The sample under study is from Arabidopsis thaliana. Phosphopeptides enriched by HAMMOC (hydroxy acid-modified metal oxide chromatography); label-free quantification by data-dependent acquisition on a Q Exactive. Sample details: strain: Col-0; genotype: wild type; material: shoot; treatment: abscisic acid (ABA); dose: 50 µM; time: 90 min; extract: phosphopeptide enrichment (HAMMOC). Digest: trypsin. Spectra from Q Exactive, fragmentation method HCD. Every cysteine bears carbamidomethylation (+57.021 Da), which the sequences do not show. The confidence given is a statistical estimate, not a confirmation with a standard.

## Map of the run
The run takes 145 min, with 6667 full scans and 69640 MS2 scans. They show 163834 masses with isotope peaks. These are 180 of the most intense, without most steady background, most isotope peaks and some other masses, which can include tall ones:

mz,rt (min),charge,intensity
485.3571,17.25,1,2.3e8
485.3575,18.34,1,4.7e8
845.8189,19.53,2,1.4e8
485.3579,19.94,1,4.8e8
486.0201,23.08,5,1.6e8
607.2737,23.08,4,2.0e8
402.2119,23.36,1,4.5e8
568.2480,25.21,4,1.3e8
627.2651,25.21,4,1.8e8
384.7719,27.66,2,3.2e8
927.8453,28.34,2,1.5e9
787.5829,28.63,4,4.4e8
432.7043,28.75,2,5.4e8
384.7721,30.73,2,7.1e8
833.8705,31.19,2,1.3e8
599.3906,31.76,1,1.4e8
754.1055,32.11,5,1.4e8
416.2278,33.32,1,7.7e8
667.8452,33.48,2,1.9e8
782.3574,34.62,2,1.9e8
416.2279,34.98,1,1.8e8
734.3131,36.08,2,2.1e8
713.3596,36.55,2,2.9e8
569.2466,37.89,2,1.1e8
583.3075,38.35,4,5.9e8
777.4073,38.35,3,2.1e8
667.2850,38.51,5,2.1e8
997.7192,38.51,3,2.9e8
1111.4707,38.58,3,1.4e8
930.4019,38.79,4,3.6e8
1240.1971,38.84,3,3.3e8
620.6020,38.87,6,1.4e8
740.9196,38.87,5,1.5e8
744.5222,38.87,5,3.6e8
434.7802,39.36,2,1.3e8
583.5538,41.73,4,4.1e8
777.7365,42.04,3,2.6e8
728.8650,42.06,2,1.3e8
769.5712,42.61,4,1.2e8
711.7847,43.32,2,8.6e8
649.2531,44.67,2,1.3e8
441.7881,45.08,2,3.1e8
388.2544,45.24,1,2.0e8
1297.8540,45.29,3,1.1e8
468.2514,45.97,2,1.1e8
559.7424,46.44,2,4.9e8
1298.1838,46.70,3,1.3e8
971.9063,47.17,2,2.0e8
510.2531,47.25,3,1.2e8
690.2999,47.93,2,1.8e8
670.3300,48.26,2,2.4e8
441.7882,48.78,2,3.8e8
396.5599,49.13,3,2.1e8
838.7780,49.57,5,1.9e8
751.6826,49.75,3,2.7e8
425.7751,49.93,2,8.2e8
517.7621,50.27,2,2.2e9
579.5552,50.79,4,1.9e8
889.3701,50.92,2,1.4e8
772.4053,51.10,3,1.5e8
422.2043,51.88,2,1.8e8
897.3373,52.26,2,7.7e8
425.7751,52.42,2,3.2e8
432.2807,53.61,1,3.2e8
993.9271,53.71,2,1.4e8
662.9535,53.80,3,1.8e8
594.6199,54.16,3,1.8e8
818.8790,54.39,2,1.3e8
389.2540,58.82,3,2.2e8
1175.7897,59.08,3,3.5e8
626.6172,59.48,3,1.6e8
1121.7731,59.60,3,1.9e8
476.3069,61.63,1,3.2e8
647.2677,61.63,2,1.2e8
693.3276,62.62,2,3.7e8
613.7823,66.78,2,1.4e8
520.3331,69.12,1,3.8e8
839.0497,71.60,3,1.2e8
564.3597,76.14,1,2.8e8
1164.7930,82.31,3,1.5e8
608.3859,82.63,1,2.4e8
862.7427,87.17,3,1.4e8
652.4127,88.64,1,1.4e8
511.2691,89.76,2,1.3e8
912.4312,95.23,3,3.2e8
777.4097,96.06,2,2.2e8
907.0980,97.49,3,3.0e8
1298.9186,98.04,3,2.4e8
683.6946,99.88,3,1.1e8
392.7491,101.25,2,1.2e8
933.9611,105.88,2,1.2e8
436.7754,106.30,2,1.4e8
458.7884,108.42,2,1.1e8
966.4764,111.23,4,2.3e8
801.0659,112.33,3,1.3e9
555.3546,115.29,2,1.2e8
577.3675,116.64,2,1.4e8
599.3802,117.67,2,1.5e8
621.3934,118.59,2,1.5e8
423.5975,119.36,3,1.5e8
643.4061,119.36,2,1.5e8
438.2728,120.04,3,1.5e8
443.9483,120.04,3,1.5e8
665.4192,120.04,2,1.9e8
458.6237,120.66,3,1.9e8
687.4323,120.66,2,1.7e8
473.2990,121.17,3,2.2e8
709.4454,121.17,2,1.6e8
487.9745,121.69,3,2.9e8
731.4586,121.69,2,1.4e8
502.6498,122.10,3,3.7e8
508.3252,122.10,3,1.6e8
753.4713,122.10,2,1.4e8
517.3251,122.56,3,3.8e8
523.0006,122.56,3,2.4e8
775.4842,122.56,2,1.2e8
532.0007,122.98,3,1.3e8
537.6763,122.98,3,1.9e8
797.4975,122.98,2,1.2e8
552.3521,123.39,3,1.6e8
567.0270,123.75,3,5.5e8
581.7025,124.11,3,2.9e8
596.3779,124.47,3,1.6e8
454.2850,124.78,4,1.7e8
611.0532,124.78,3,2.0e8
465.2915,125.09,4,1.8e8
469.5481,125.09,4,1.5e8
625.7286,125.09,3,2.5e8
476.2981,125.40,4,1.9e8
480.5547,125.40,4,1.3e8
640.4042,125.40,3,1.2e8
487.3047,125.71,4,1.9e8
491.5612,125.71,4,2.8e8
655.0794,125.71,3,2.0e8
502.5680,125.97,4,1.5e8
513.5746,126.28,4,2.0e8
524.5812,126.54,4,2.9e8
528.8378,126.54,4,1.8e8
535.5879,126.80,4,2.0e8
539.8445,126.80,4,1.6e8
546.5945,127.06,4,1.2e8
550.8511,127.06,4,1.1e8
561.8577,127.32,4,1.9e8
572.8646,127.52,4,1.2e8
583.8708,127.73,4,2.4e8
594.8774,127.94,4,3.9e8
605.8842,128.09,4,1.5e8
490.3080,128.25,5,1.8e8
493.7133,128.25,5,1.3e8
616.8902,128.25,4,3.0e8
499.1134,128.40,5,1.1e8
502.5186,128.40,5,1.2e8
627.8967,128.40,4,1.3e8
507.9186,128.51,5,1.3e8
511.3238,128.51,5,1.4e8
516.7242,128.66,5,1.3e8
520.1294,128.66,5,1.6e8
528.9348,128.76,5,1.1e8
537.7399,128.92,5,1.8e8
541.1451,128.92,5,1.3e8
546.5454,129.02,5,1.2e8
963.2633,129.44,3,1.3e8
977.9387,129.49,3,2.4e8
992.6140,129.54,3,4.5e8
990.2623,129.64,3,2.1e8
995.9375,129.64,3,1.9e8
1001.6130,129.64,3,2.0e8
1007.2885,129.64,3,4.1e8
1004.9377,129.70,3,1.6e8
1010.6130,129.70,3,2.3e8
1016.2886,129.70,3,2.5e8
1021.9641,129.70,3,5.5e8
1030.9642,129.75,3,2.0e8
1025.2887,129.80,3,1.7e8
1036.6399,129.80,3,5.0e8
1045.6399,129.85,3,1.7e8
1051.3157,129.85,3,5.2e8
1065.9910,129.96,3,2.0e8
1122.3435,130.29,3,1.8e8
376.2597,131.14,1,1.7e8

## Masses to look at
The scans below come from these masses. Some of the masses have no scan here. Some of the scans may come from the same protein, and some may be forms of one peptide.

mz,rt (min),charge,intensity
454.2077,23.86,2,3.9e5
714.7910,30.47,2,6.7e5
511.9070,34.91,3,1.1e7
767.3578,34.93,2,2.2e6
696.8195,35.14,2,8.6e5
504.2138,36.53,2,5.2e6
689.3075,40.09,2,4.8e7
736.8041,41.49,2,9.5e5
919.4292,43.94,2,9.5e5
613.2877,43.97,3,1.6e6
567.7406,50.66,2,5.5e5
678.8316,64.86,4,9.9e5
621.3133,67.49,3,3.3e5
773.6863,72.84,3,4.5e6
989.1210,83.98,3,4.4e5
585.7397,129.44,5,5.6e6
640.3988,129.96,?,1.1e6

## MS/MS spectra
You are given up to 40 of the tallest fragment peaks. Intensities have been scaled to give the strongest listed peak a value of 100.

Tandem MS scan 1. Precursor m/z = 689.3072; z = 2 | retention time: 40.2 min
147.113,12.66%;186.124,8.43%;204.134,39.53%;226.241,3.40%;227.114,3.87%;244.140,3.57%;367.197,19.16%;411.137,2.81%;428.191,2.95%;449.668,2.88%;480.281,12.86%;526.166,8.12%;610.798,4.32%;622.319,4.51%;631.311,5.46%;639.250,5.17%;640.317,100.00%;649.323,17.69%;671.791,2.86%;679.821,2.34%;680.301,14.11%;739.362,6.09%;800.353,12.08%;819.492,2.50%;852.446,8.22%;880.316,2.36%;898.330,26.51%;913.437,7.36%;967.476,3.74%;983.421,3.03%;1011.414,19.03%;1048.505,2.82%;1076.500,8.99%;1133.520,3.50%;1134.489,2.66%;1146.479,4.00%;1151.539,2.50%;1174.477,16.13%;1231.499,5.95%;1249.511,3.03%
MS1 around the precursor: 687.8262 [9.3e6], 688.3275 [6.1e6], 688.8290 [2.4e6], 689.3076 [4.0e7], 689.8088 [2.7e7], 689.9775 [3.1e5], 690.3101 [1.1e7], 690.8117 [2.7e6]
Assignments:
y1: 147.113
y2-H2O: 186.124
y2: 204.134
b2-NH3: 227.114
b2: 244.140
y3: 367.197
b3: 411.137
b4-H3PO4: 428.191
b8++: 449.668
y4: 480.281
b4: 526.166
b5: 639.250
parent-H3PO4++: 640.317
parent-H2O++: 680.301
y7: 739.362
b8-H3PO4: 800.353
y8: 852.446
b8-H2O: 880.316
b8: 898.330
b9-H3PO4: 913.437
y9: 967.476
a9: 983.421
b9: 1011.414
b10-H3PO4: 1076.500
b11-H3PO4: 1133.520
a10: 1146.479
b10: 1174.477
b11: 1231.499
Likeliest peptide: SRS(ph)DLGSDLYGK
Estimated probability: 0.98
Next best: none
Protein: Protein FREE1 (FREE1, Q9ASS2)

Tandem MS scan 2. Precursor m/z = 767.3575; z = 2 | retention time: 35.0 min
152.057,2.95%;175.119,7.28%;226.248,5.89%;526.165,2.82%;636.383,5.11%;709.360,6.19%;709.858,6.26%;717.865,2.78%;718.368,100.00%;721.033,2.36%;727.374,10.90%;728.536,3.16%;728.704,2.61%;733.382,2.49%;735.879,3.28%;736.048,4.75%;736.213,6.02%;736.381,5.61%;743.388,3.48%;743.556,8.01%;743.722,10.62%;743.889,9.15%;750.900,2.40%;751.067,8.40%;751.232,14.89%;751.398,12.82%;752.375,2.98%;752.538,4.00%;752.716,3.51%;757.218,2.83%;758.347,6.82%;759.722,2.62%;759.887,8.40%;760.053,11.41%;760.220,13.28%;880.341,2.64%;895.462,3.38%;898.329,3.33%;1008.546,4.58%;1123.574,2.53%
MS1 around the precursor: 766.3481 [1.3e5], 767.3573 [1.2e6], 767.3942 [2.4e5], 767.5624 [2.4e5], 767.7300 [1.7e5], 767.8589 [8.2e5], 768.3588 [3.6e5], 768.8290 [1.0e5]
Against scan 1, this peptide measures about 156.10 Da heavier. Recurring here: scan 1's b4 and b8. Moved by the same mass: that scan's y4 to 636.383 (y5 here), y7 to 895.462 (y8 here), y8 to 1008.546 (y9 here), y9 to 1123.574 (y10 here).
Assignments:
y1: 175.119
b4: 526.165
y5: 636.383
parent-H3PO4++: 718.368
parent-H2O++: 758.347
y8: 895.462
b8: 898.329
y9: 1008.546
y10: 1123.574
Likeliest peptide: S(ph)RSDLGSDLYGKR
Estimated probability: 0.70
Next best: SRS(ph)DLGSDLYGKR (0.30)
The peaks do not settle the modification site.
Protein: Protein FREE1 (FREE1, Q9ASS2)

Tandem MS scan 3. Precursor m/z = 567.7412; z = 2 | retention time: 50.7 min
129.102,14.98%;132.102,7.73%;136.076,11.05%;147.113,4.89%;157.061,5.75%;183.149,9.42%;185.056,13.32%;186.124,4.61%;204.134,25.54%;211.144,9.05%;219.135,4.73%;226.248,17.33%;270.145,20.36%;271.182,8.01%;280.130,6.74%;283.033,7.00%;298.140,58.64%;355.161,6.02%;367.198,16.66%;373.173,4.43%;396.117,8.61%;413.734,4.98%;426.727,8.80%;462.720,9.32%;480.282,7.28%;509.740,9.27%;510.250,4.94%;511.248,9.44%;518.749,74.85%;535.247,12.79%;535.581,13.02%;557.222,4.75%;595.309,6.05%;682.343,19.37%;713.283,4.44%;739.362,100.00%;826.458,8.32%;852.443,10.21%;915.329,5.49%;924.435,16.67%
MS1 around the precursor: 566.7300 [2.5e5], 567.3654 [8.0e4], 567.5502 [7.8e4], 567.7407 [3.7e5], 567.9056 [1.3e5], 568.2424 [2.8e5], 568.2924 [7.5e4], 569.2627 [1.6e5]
Relative to scan 1, the neutral mass is about 243.13 Da lighter. Recurring here: that scan's y1, y2, y3, y4, y7 and y8. Moved by the same mass: that scan's b4 to 283.033 (b2 here), b5 to 396.117 (b3 here).
Assignments:
y1-H2O: 129.102
imm(Y): 136.076
y1: 147.113
b2-H3PO4: 185.056
y2-H2O: 186.124
y2: 204.134
b2: 283.033
b3-H3PO4: 298.140
b4-H3PO4: 355.161
y3: 367.198
internal DLGS: 373.173
b3: 396.117
y8++: 426.727
y4: 480.282
parent-H3PO4++: 518.749
b6-H3PO4: 557.222
y5: 595.309
y6: 682.343
y7: 739.362
y8: 852.443
Likeliest peptide: S(ph)DLGSDLYGK
Estimated probability: 0.99
Next best: none
Protein: Protein FREE1 (FREE1, Q9ASS2)

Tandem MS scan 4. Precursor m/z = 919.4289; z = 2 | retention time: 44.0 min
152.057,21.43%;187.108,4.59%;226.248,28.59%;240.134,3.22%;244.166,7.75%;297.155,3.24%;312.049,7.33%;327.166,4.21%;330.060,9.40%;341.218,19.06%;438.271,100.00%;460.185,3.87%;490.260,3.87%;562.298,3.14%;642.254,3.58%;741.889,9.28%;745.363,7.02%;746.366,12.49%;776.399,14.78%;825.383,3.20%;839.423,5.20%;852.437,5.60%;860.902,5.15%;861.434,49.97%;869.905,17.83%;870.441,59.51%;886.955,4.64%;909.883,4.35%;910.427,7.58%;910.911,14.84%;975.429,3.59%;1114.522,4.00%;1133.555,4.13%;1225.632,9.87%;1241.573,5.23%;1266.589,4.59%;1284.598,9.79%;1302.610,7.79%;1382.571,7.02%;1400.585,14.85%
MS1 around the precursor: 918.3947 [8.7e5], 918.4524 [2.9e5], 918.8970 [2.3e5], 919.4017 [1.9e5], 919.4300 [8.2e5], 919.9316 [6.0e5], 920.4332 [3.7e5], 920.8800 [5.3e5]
Assignments:
y2: 244.166
y3: 341.218
y4: 438.271
b11-H2O++: 642.254
y13++: 741.889
y14-H3PO4++: 776.399
y14++: 825.383
parent-H3PO4++: 870.441
parent-H2O++: 910.427
parent-NH3++: 910.911
y11: 1225.632
b12-H3PO4: 1302.610
b12-H2O: 1382.571
b12: 1400.585
Likeliest peptide: TSS(ph)EKSEEELTVPPPK
Estimated probability: 0.85
Next best: other (0.15)
Protein: Actin cross-linking protein (DUF569) (At1g69890, Q9CAS2)

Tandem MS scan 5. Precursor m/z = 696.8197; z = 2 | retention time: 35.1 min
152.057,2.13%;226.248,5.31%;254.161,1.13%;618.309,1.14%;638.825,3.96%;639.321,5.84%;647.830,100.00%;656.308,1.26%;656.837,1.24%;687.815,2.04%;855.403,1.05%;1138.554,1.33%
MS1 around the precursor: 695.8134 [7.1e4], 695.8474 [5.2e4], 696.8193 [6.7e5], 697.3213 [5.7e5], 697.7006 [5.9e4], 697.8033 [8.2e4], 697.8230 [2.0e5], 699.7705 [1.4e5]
Assignments:
b2: 254.161
parent-H3PO4++: 647.830
parent-H2O++: 687.815
b7: 855.403
y10-H3PO4: 1138.554
Likeliest peptide: RPSYTYSPVS(ph)R
Estimated probability: 0.70
Next best: RPSYTYS(ph)PVSR (0.10); RPS(ph)YTYSPVSR (0.05); other (0.15)
The peaks do not settle the modification site.
Protein: Actin cross-linking protein (DUF569) (At1g69890, Q9CAS2)

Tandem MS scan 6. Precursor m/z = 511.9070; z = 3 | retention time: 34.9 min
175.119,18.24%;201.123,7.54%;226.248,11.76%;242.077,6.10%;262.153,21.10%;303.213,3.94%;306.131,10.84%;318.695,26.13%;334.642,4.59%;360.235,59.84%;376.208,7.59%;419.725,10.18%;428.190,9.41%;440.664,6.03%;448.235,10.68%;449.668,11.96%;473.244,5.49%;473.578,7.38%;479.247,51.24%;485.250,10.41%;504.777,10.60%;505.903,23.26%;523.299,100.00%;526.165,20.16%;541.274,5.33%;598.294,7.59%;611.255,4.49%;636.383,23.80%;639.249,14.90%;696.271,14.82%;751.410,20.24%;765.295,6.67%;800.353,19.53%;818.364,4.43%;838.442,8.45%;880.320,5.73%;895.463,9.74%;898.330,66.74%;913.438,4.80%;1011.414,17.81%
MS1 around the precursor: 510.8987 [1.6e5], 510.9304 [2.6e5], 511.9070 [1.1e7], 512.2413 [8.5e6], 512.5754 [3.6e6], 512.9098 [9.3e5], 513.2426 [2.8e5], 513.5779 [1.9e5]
Compared with scan 1, the neutral mass is about 156.10 Da heavier. Shared peaks include scan 1's b4, b5, b8, b8++ and b9. Moved by the same mass: that scan's y1 to 303.213 (y2 here), y2 to 360.235 (y3 here), y3 to 523.299 (y4 here), y4 to 636.383 (y5 here), y7 to 895.463 (y8 here).
Assignments:
y1: 175.119
y4++: 262.153
y2: 303.213
y5++: 318.695
y3: 360.235
y6++: 376.208
y7++: 419.725
b4-H3PO4: 428.190
b8-H2O++: 440.664
y8++: 448.235
b8++: 449.668
parent-H3PO4+++: 479.247
y9++: 504.777
parent-H2O+++: 505.903
y4: 523.299
b4: 526.165
b5-H3PO4: 541.274
b6-H3PO4: 598.294
a5: 611.255
y5: 636.383
b5: 639.249
b6: 696.271
y6: 751.410
b7-H2O: 765.295
b8-H3PO4: 800.353
y7: 838.442
b8-H2O: 880.320
y8: 895.463
b8: 898.330
b9-H3PO4: 913.438
b9: 1011.414
Likeliest peptide: SRS(ph)DLGSDLYGKR
Estimated probability: 0.60
Next best: S(ph)RSDLGSDLYGKR (0.40)
The peaks do not settle the modification site.
Protein: Protein FREE1 (FREE1, Q9ASS2)

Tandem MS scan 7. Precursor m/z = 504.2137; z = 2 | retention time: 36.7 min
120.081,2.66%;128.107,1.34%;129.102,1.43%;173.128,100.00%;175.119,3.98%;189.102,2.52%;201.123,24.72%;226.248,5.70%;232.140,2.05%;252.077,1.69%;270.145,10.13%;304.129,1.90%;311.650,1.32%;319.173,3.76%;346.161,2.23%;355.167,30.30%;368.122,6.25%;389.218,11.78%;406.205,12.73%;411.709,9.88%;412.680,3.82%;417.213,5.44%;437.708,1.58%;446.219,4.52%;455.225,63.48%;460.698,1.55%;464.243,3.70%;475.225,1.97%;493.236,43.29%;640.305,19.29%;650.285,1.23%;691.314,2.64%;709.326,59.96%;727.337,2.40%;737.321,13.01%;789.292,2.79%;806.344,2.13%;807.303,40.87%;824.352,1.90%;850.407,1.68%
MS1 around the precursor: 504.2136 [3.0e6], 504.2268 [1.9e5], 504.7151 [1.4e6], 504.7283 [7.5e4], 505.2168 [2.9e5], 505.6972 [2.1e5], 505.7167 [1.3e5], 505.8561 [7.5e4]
Assignments:
imm(F): 120.081
a2: 173.128
y1: 175.119
b2: 201.123
y2: 232.140
b3-H3PO4: 270.145
y6-H2O++: 311.650
y3: 319.173
y7-H3PO4++: 355.167
b3: 368.122
y4: 406.205
y8-H3PO4++: 411.709
b4-H3PO4: 417.213
parent-H3PO4++: 455.225
y8++: 460.698
y5-H2O: 475.225
y5: 493.236
y6: 640.305
y7-H3PO4: 709.326
y7-H2O: 789.292
y7: 807.303
Likeliest peptide: SIS(ph)FSSSGR
Estimated probability: 0.99
Next best: none
Protein: Protein FREE1 (FREE1, Q9ASS2)

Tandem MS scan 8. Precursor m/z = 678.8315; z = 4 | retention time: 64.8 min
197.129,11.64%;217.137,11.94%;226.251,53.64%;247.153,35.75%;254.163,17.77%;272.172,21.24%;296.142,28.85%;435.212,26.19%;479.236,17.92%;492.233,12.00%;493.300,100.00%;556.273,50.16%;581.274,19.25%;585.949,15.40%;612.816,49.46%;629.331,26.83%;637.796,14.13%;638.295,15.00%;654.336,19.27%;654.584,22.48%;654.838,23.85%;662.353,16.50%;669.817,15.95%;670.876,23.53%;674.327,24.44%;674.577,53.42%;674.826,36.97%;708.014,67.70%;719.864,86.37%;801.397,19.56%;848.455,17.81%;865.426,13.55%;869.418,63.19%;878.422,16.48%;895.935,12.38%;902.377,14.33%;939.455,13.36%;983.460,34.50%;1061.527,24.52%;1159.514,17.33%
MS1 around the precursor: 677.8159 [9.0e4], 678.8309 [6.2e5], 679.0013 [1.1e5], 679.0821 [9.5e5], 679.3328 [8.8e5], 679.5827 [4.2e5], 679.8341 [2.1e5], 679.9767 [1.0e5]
Assignments:
b4-H3PO4++: 247.153
b2: 254.163
b4++: 296.142
y7++: 435.212
b8++: 479.236
y8++: 492.233
b4-H3PO4: 493.300
b10++: 556.273
y15+++: 585.949
b11++: 612.816
y10++: 637.796
y10++ isotope: 638.295
parent-H3PO4++++: 654.336
parent-H3PO4++++ isotope: 654.584
parent-H3PO4++++ 2nd isotope: 654.838
b12++: 662.353
b13-H3PO4++: 670.876
parent-H2O++++: 674.327
parent-NH3++++: 674.577
parent-NH3++++ isotope: 674.826
y19+++: 708.014
b13++: 719.864
b14++: 801.397
b15++: 865.426
y7: 869.418
y15++: 878.422
b8-H2O: 939.455
y8: 983.460
y19++: 1061.527
Likeliest peptide: RPRT(ph)PPATPGIVDYQNPDHELMK
Estimated probability: 0.90
Next best: none
Protein: Topless-related protein 3 (TPR3, Q84JM4)

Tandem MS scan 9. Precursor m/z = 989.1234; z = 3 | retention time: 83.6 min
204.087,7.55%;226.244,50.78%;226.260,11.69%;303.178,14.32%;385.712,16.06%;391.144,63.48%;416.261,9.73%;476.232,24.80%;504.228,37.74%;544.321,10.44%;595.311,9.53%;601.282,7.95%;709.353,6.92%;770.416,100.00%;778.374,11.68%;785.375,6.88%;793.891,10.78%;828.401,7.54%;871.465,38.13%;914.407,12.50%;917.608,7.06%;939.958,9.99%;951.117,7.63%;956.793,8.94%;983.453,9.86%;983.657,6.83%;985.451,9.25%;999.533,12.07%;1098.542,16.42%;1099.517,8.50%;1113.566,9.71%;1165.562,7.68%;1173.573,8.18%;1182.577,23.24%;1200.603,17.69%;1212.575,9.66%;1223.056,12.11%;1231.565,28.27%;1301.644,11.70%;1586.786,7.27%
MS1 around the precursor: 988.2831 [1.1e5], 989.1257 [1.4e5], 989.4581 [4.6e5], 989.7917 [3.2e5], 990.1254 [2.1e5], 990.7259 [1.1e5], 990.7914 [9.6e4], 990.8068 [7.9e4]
Assignments:
y2: 303.178
y6++: 385.712
b3: 391.144
y3: 416.261
a4: 476.232
b4: 504.228
y4: 544.321
internal PPSEAI: 595.311
b5: 601.282
y6: 770.416
y14++: 793.891
y15-H3PO4++: 828.401
y7: 871.465
b8: 914.407
parent-NH3+++: 983.453
b9: 985.451
y8: 999.533
y9: 1113.566
y10-H2O: 1182.577
y10: 1200.603
b11: 1212.575
y22-NH3++: 1223.056
y22++: 1231.565
y11: 1301.644
y14: 1586.786
Likeliest peptide: WGM(ox)IPPSEAINS(ph)PSTTSNQTPEQLQR
Estimated probability: 0.98
Next best: none
Protein: Topless-related protein 3 (TPR3, Q84JM4)

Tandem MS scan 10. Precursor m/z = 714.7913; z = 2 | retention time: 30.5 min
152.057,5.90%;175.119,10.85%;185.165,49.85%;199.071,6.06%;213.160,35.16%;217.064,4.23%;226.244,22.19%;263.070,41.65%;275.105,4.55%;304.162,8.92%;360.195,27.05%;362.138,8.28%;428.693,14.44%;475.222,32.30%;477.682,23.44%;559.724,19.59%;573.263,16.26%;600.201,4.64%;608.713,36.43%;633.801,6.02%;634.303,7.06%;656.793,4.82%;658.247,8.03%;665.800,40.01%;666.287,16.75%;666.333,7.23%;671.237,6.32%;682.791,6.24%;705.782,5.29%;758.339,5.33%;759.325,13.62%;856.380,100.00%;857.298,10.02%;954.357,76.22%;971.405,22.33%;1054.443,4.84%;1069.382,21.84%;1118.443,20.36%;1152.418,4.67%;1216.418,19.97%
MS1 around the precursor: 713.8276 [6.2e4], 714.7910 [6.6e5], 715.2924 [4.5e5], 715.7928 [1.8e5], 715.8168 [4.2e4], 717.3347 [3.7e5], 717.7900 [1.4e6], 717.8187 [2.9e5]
Assignments:
y1: 175.119
a2: 185.165
b2: 213.160
internal M(ox)D: 263.070
y2: 304.162
b3: 360.195
internal VM(ox)D: 362.138
y8-H3PO4++: 428.693
b4: 475.222
y8++: 477.682
y10-H3PO4++: 559.724
y5-H3PO4: 573.263
y4: 600.201
y10++: 608.713
y11++: 658.247
parent-H3PO4++: 665.800
y5: 671.237
parent-CH4SO++: 682.791
parent-H2O++: 705.782
b7: 758.339
y7-H3PO4: 759.325
y8-H3PO4: 856.380
y7: 857.298
y8: 954.357
y9-H3PO4: 971.405
y9: 1069.382
y10-H3PO4: 1118.443
y10-CH4SO: 1152.418
y10: 1216.418
Likeliest peptide: LVM(ox)DPGEAS(ph)EER
Estimated probability: 0.99
Next best: none
Protein: Autophagy-related protein 101 (ATG101, F4K265)

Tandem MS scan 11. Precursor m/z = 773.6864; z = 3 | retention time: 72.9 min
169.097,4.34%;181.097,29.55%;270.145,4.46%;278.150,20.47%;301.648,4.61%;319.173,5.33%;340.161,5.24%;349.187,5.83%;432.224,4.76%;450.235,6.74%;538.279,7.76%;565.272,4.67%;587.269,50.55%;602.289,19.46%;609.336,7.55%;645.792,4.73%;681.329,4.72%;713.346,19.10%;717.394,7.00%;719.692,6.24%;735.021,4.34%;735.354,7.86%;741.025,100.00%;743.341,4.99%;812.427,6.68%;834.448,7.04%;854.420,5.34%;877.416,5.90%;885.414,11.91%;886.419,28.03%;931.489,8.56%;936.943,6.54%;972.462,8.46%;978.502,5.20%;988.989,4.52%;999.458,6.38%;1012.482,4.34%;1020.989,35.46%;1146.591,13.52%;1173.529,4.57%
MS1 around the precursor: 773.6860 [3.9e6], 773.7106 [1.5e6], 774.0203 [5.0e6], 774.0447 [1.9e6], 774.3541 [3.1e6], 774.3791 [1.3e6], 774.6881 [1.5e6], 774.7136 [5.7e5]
Assignments:
internal PA: 169.097
b2-H3PO4: 181.097
internal PAT: 270.145
b3-H3PO4: 278.150
internal QNP: 340.161
b4-H3PO4: 349.187
b5-H3PO4: 450.235
y5-CH4SO: 609.336
y10++: 645.792
y19+++: 713.346
b8-H3PO4: 717.394
parent-H3PO4+++: 741.025
y15-CH4SO++: 854.420
y15-H2O++: 877.416
y7: 885.414
y15++: 886.419
b10-H3PO4: 931.489
y16++: 936.943
y17++: 972.462
y18-CH4SO++: 988.989
y8: 999.458
y18-NH3++: 1012.482
y18++: 1020.989
Likeliest peptide: T(ph)PPATPGIVDYQNPDHELM(ox)K
Estimated probability: 0.90
Next best: none
Protein: Topless-related protein 3 (TPR3, Q84JM4)

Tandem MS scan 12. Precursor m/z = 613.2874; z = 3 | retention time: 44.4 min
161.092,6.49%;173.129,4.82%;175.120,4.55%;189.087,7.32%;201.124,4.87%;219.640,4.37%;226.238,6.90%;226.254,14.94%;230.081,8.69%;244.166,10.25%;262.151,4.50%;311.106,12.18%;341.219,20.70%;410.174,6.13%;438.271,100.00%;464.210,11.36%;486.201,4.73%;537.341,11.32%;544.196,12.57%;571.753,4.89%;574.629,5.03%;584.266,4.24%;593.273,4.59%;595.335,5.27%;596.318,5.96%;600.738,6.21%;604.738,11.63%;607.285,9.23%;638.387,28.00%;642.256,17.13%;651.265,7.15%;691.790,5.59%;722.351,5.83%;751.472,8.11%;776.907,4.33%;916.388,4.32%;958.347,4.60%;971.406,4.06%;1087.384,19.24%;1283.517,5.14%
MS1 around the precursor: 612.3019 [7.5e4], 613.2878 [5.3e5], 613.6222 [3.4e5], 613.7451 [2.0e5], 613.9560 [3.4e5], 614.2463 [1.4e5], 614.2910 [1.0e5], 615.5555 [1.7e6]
Assignments:
a2: 161.092
internal TV-CO: 173.129
b2: 189.087
internal TV: 201.124
y4++: 219.640
y2: 244.166
y3: 341.219
y4: 438.271
y5: 537.341
b9++: 544.196
b10++: 600.738
parent-H2O+++: 607.285
y6: 638.387
b11-H2O++: 642.256
b11++: 651.265
b12-H2O++: 691.790
y7: 751.472
b8: 958.347
b9: 1087.384
b11-H2O: 1283.517
Likeliest peptide: TSSEKS(ph)EEELTVPPPK
Estimated probability: 0.50
Next best: TSS(ph)EKSEEELTVPPPK (0.45)
The peaks do not settle the modification site.
Protein: Actin cross-linking protein (DUF569) (At1g69890, Q9CAS2)

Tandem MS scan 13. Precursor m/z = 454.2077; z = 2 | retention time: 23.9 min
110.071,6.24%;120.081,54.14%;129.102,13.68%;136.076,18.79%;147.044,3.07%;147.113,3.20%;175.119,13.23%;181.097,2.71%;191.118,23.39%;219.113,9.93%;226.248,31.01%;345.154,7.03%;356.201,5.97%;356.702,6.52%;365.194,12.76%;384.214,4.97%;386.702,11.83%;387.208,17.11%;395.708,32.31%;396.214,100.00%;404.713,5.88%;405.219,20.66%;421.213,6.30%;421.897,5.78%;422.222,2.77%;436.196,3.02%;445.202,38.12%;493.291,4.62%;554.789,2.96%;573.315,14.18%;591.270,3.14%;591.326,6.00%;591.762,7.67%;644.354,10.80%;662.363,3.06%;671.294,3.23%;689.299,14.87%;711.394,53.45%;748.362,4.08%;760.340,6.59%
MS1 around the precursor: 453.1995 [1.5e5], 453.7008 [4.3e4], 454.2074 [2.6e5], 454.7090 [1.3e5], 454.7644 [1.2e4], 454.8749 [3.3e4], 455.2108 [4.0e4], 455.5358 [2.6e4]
Assignments: none made
Likeliest peptide: no reliable match

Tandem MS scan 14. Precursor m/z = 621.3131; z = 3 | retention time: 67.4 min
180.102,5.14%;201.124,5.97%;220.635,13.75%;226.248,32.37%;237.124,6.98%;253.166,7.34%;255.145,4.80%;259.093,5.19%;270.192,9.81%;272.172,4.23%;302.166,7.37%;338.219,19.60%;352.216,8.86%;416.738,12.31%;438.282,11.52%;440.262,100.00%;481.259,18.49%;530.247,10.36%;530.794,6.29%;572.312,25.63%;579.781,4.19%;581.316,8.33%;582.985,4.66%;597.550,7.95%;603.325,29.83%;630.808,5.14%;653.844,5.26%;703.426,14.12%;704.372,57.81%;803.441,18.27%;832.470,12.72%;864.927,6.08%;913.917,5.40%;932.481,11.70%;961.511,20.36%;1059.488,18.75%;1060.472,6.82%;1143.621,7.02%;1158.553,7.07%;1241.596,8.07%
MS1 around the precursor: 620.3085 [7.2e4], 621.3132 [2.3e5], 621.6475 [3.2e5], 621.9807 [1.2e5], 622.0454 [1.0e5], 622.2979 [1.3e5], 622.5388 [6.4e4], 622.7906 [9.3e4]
Assignments:
internal VT: 201.124
y4++: 220.635
b2-NH3: 253.166
y2-NH3: 255.145
internal EE: 259.093
b2: 270.192
y2: 272.172
y5++: 302.166
b7-H3PO4++: 352.216
b8-H3PO4++: 416.738
b4: 438.282
y4: 440.262
b9-H3PO4++: 481.259
b9++: 530.247
b10-H3PO4++: 530.794
b10++: 579.781
b11-H3PO4++: 581.316
y5: 603.325
b7-H3PO4: 703.426
y6: 704.372
y7: 803.441
b8-H3PO4: 832.470
y8: 932.481
b9-H3PO4: 961.511
b9: 1059.488
b10: 1158.553
b11-H2O: 1241.596
Likeliest peptide: LRPAPS(ph)VEEVTYPAPR
Estimated probability: 0.99
Next best: none
Protein: Topless-related protein 3 (TPR3, Q84JM4)

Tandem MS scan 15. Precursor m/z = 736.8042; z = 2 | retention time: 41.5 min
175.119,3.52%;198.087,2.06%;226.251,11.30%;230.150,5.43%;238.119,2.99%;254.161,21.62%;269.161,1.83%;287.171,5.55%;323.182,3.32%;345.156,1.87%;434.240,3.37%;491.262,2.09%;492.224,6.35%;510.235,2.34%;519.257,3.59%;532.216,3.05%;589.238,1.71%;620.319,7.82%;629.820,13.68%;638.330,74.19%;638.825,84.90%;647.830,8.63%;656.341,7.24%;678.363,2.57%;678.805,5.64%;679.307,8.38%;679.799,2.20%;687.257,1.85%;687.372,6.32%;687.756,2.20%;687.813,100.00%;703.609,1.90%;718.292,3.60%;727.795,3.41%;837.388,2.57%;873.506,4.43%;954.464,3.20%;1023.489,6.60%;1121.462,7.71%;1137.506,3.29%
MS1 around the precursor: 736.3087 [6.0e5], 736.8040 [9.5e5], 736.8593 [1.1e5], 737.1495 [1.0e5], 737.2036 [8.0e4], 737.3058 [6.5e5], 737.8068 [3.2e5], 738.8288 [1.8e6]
Assignments:
y1: 175.119
b2: 254.161
b3-H3PO4: 323.182
parent-H3PO4++: 687.813
parent-H2O++: 727.795
b7-H3PO4: 837.388
y8-H3PO4: 954.464
y9-H3PO4: 1121.462
Likeliest peptide: RPS(ph)YTYSPVS(ph)R
Estimated probability: 0.70
Next best: RPSYTYS(ph)PVS(ph)R (0.10); RPS(ph)YTYS(ph)PVSR (0.05); other (0.15)
The peaks do not settle the modification site.
Protein: Actin cross-linking protein (DUF569) (At1g69890, Q9CAS2)

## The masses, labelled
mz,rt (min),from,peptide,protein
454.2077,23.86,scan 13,unassigned,-
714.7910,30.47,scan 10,LVM(ox)DPGEAS(ph)EER,ATG101
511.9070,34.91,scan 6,SRS(ph)DLGSDLYGKR (site uncertain),FREE1
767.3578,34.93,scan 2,S(ph)RSDLGSDLYGKR (site uncertain),FREE1
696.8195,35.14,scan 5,RPSYTYSPVS(ph)R (site uncertain),Actin cross-linking protein (DUF569) (Q9CAS2)
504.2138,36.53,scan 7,SIS(ph)FSSSGR,FREE1
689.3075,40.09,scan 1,SRS(ph)DLGSDLYGK,FREE1
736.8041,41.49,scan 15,RPS(ph)YTYSPVS(ph)R (site uncertain),Actin cross-linking protein (DUF569) (Q9CAS2)
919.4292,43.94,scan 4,TSS(ph)EKSEEELTVPPPK,Actin cross-linking protein (DUF569) (Q9CAS2)
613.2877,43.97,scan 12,TSSEKS(ph)EEELTVPPPK (site uncertain),Actin cross-linking protein (DUF569) (Q9CAS2)
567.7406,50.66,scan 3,S(ph)DLGSDLYGK,FREE1
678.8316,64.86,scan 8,RPRT(ph)PPATPGIVDYQNPDHELMK,TPR3
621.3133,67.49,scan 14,LRPAPS(ph)VEEVTYPAPR,TPR3
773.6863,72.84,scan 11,T(ph)PPATPGIVDYQNPDHELM(ox)K,TPR3
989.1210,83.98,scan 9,WGM(ox)IPPSEAINS(ph)PSTTSNQTPEQLQR,TPR3
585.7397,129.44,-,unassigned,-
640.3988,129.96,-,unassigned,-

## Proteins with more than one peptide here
- Scans 1, 2, 3, 6 and 7: 4 peptides of Protein FREE1 (FREE1, Q9ASS2). These scans cover residues 216-228 and 277-285 of its 601 residues.
- Scans 4, 5, 12 and 15: 2 peptides of Actin cross-linking protein (DUF569) (At1g69890, Q9CAS2). These scans cover residues 168-194 of its 279 residues.
- Scans 8, 9, 11 and 14: 4 peptides of Topless-related protein 3 (TPR3, Q84JM4). These scans cover residues 285-307, 309-324 and 1083-1108 of its 1108 residues.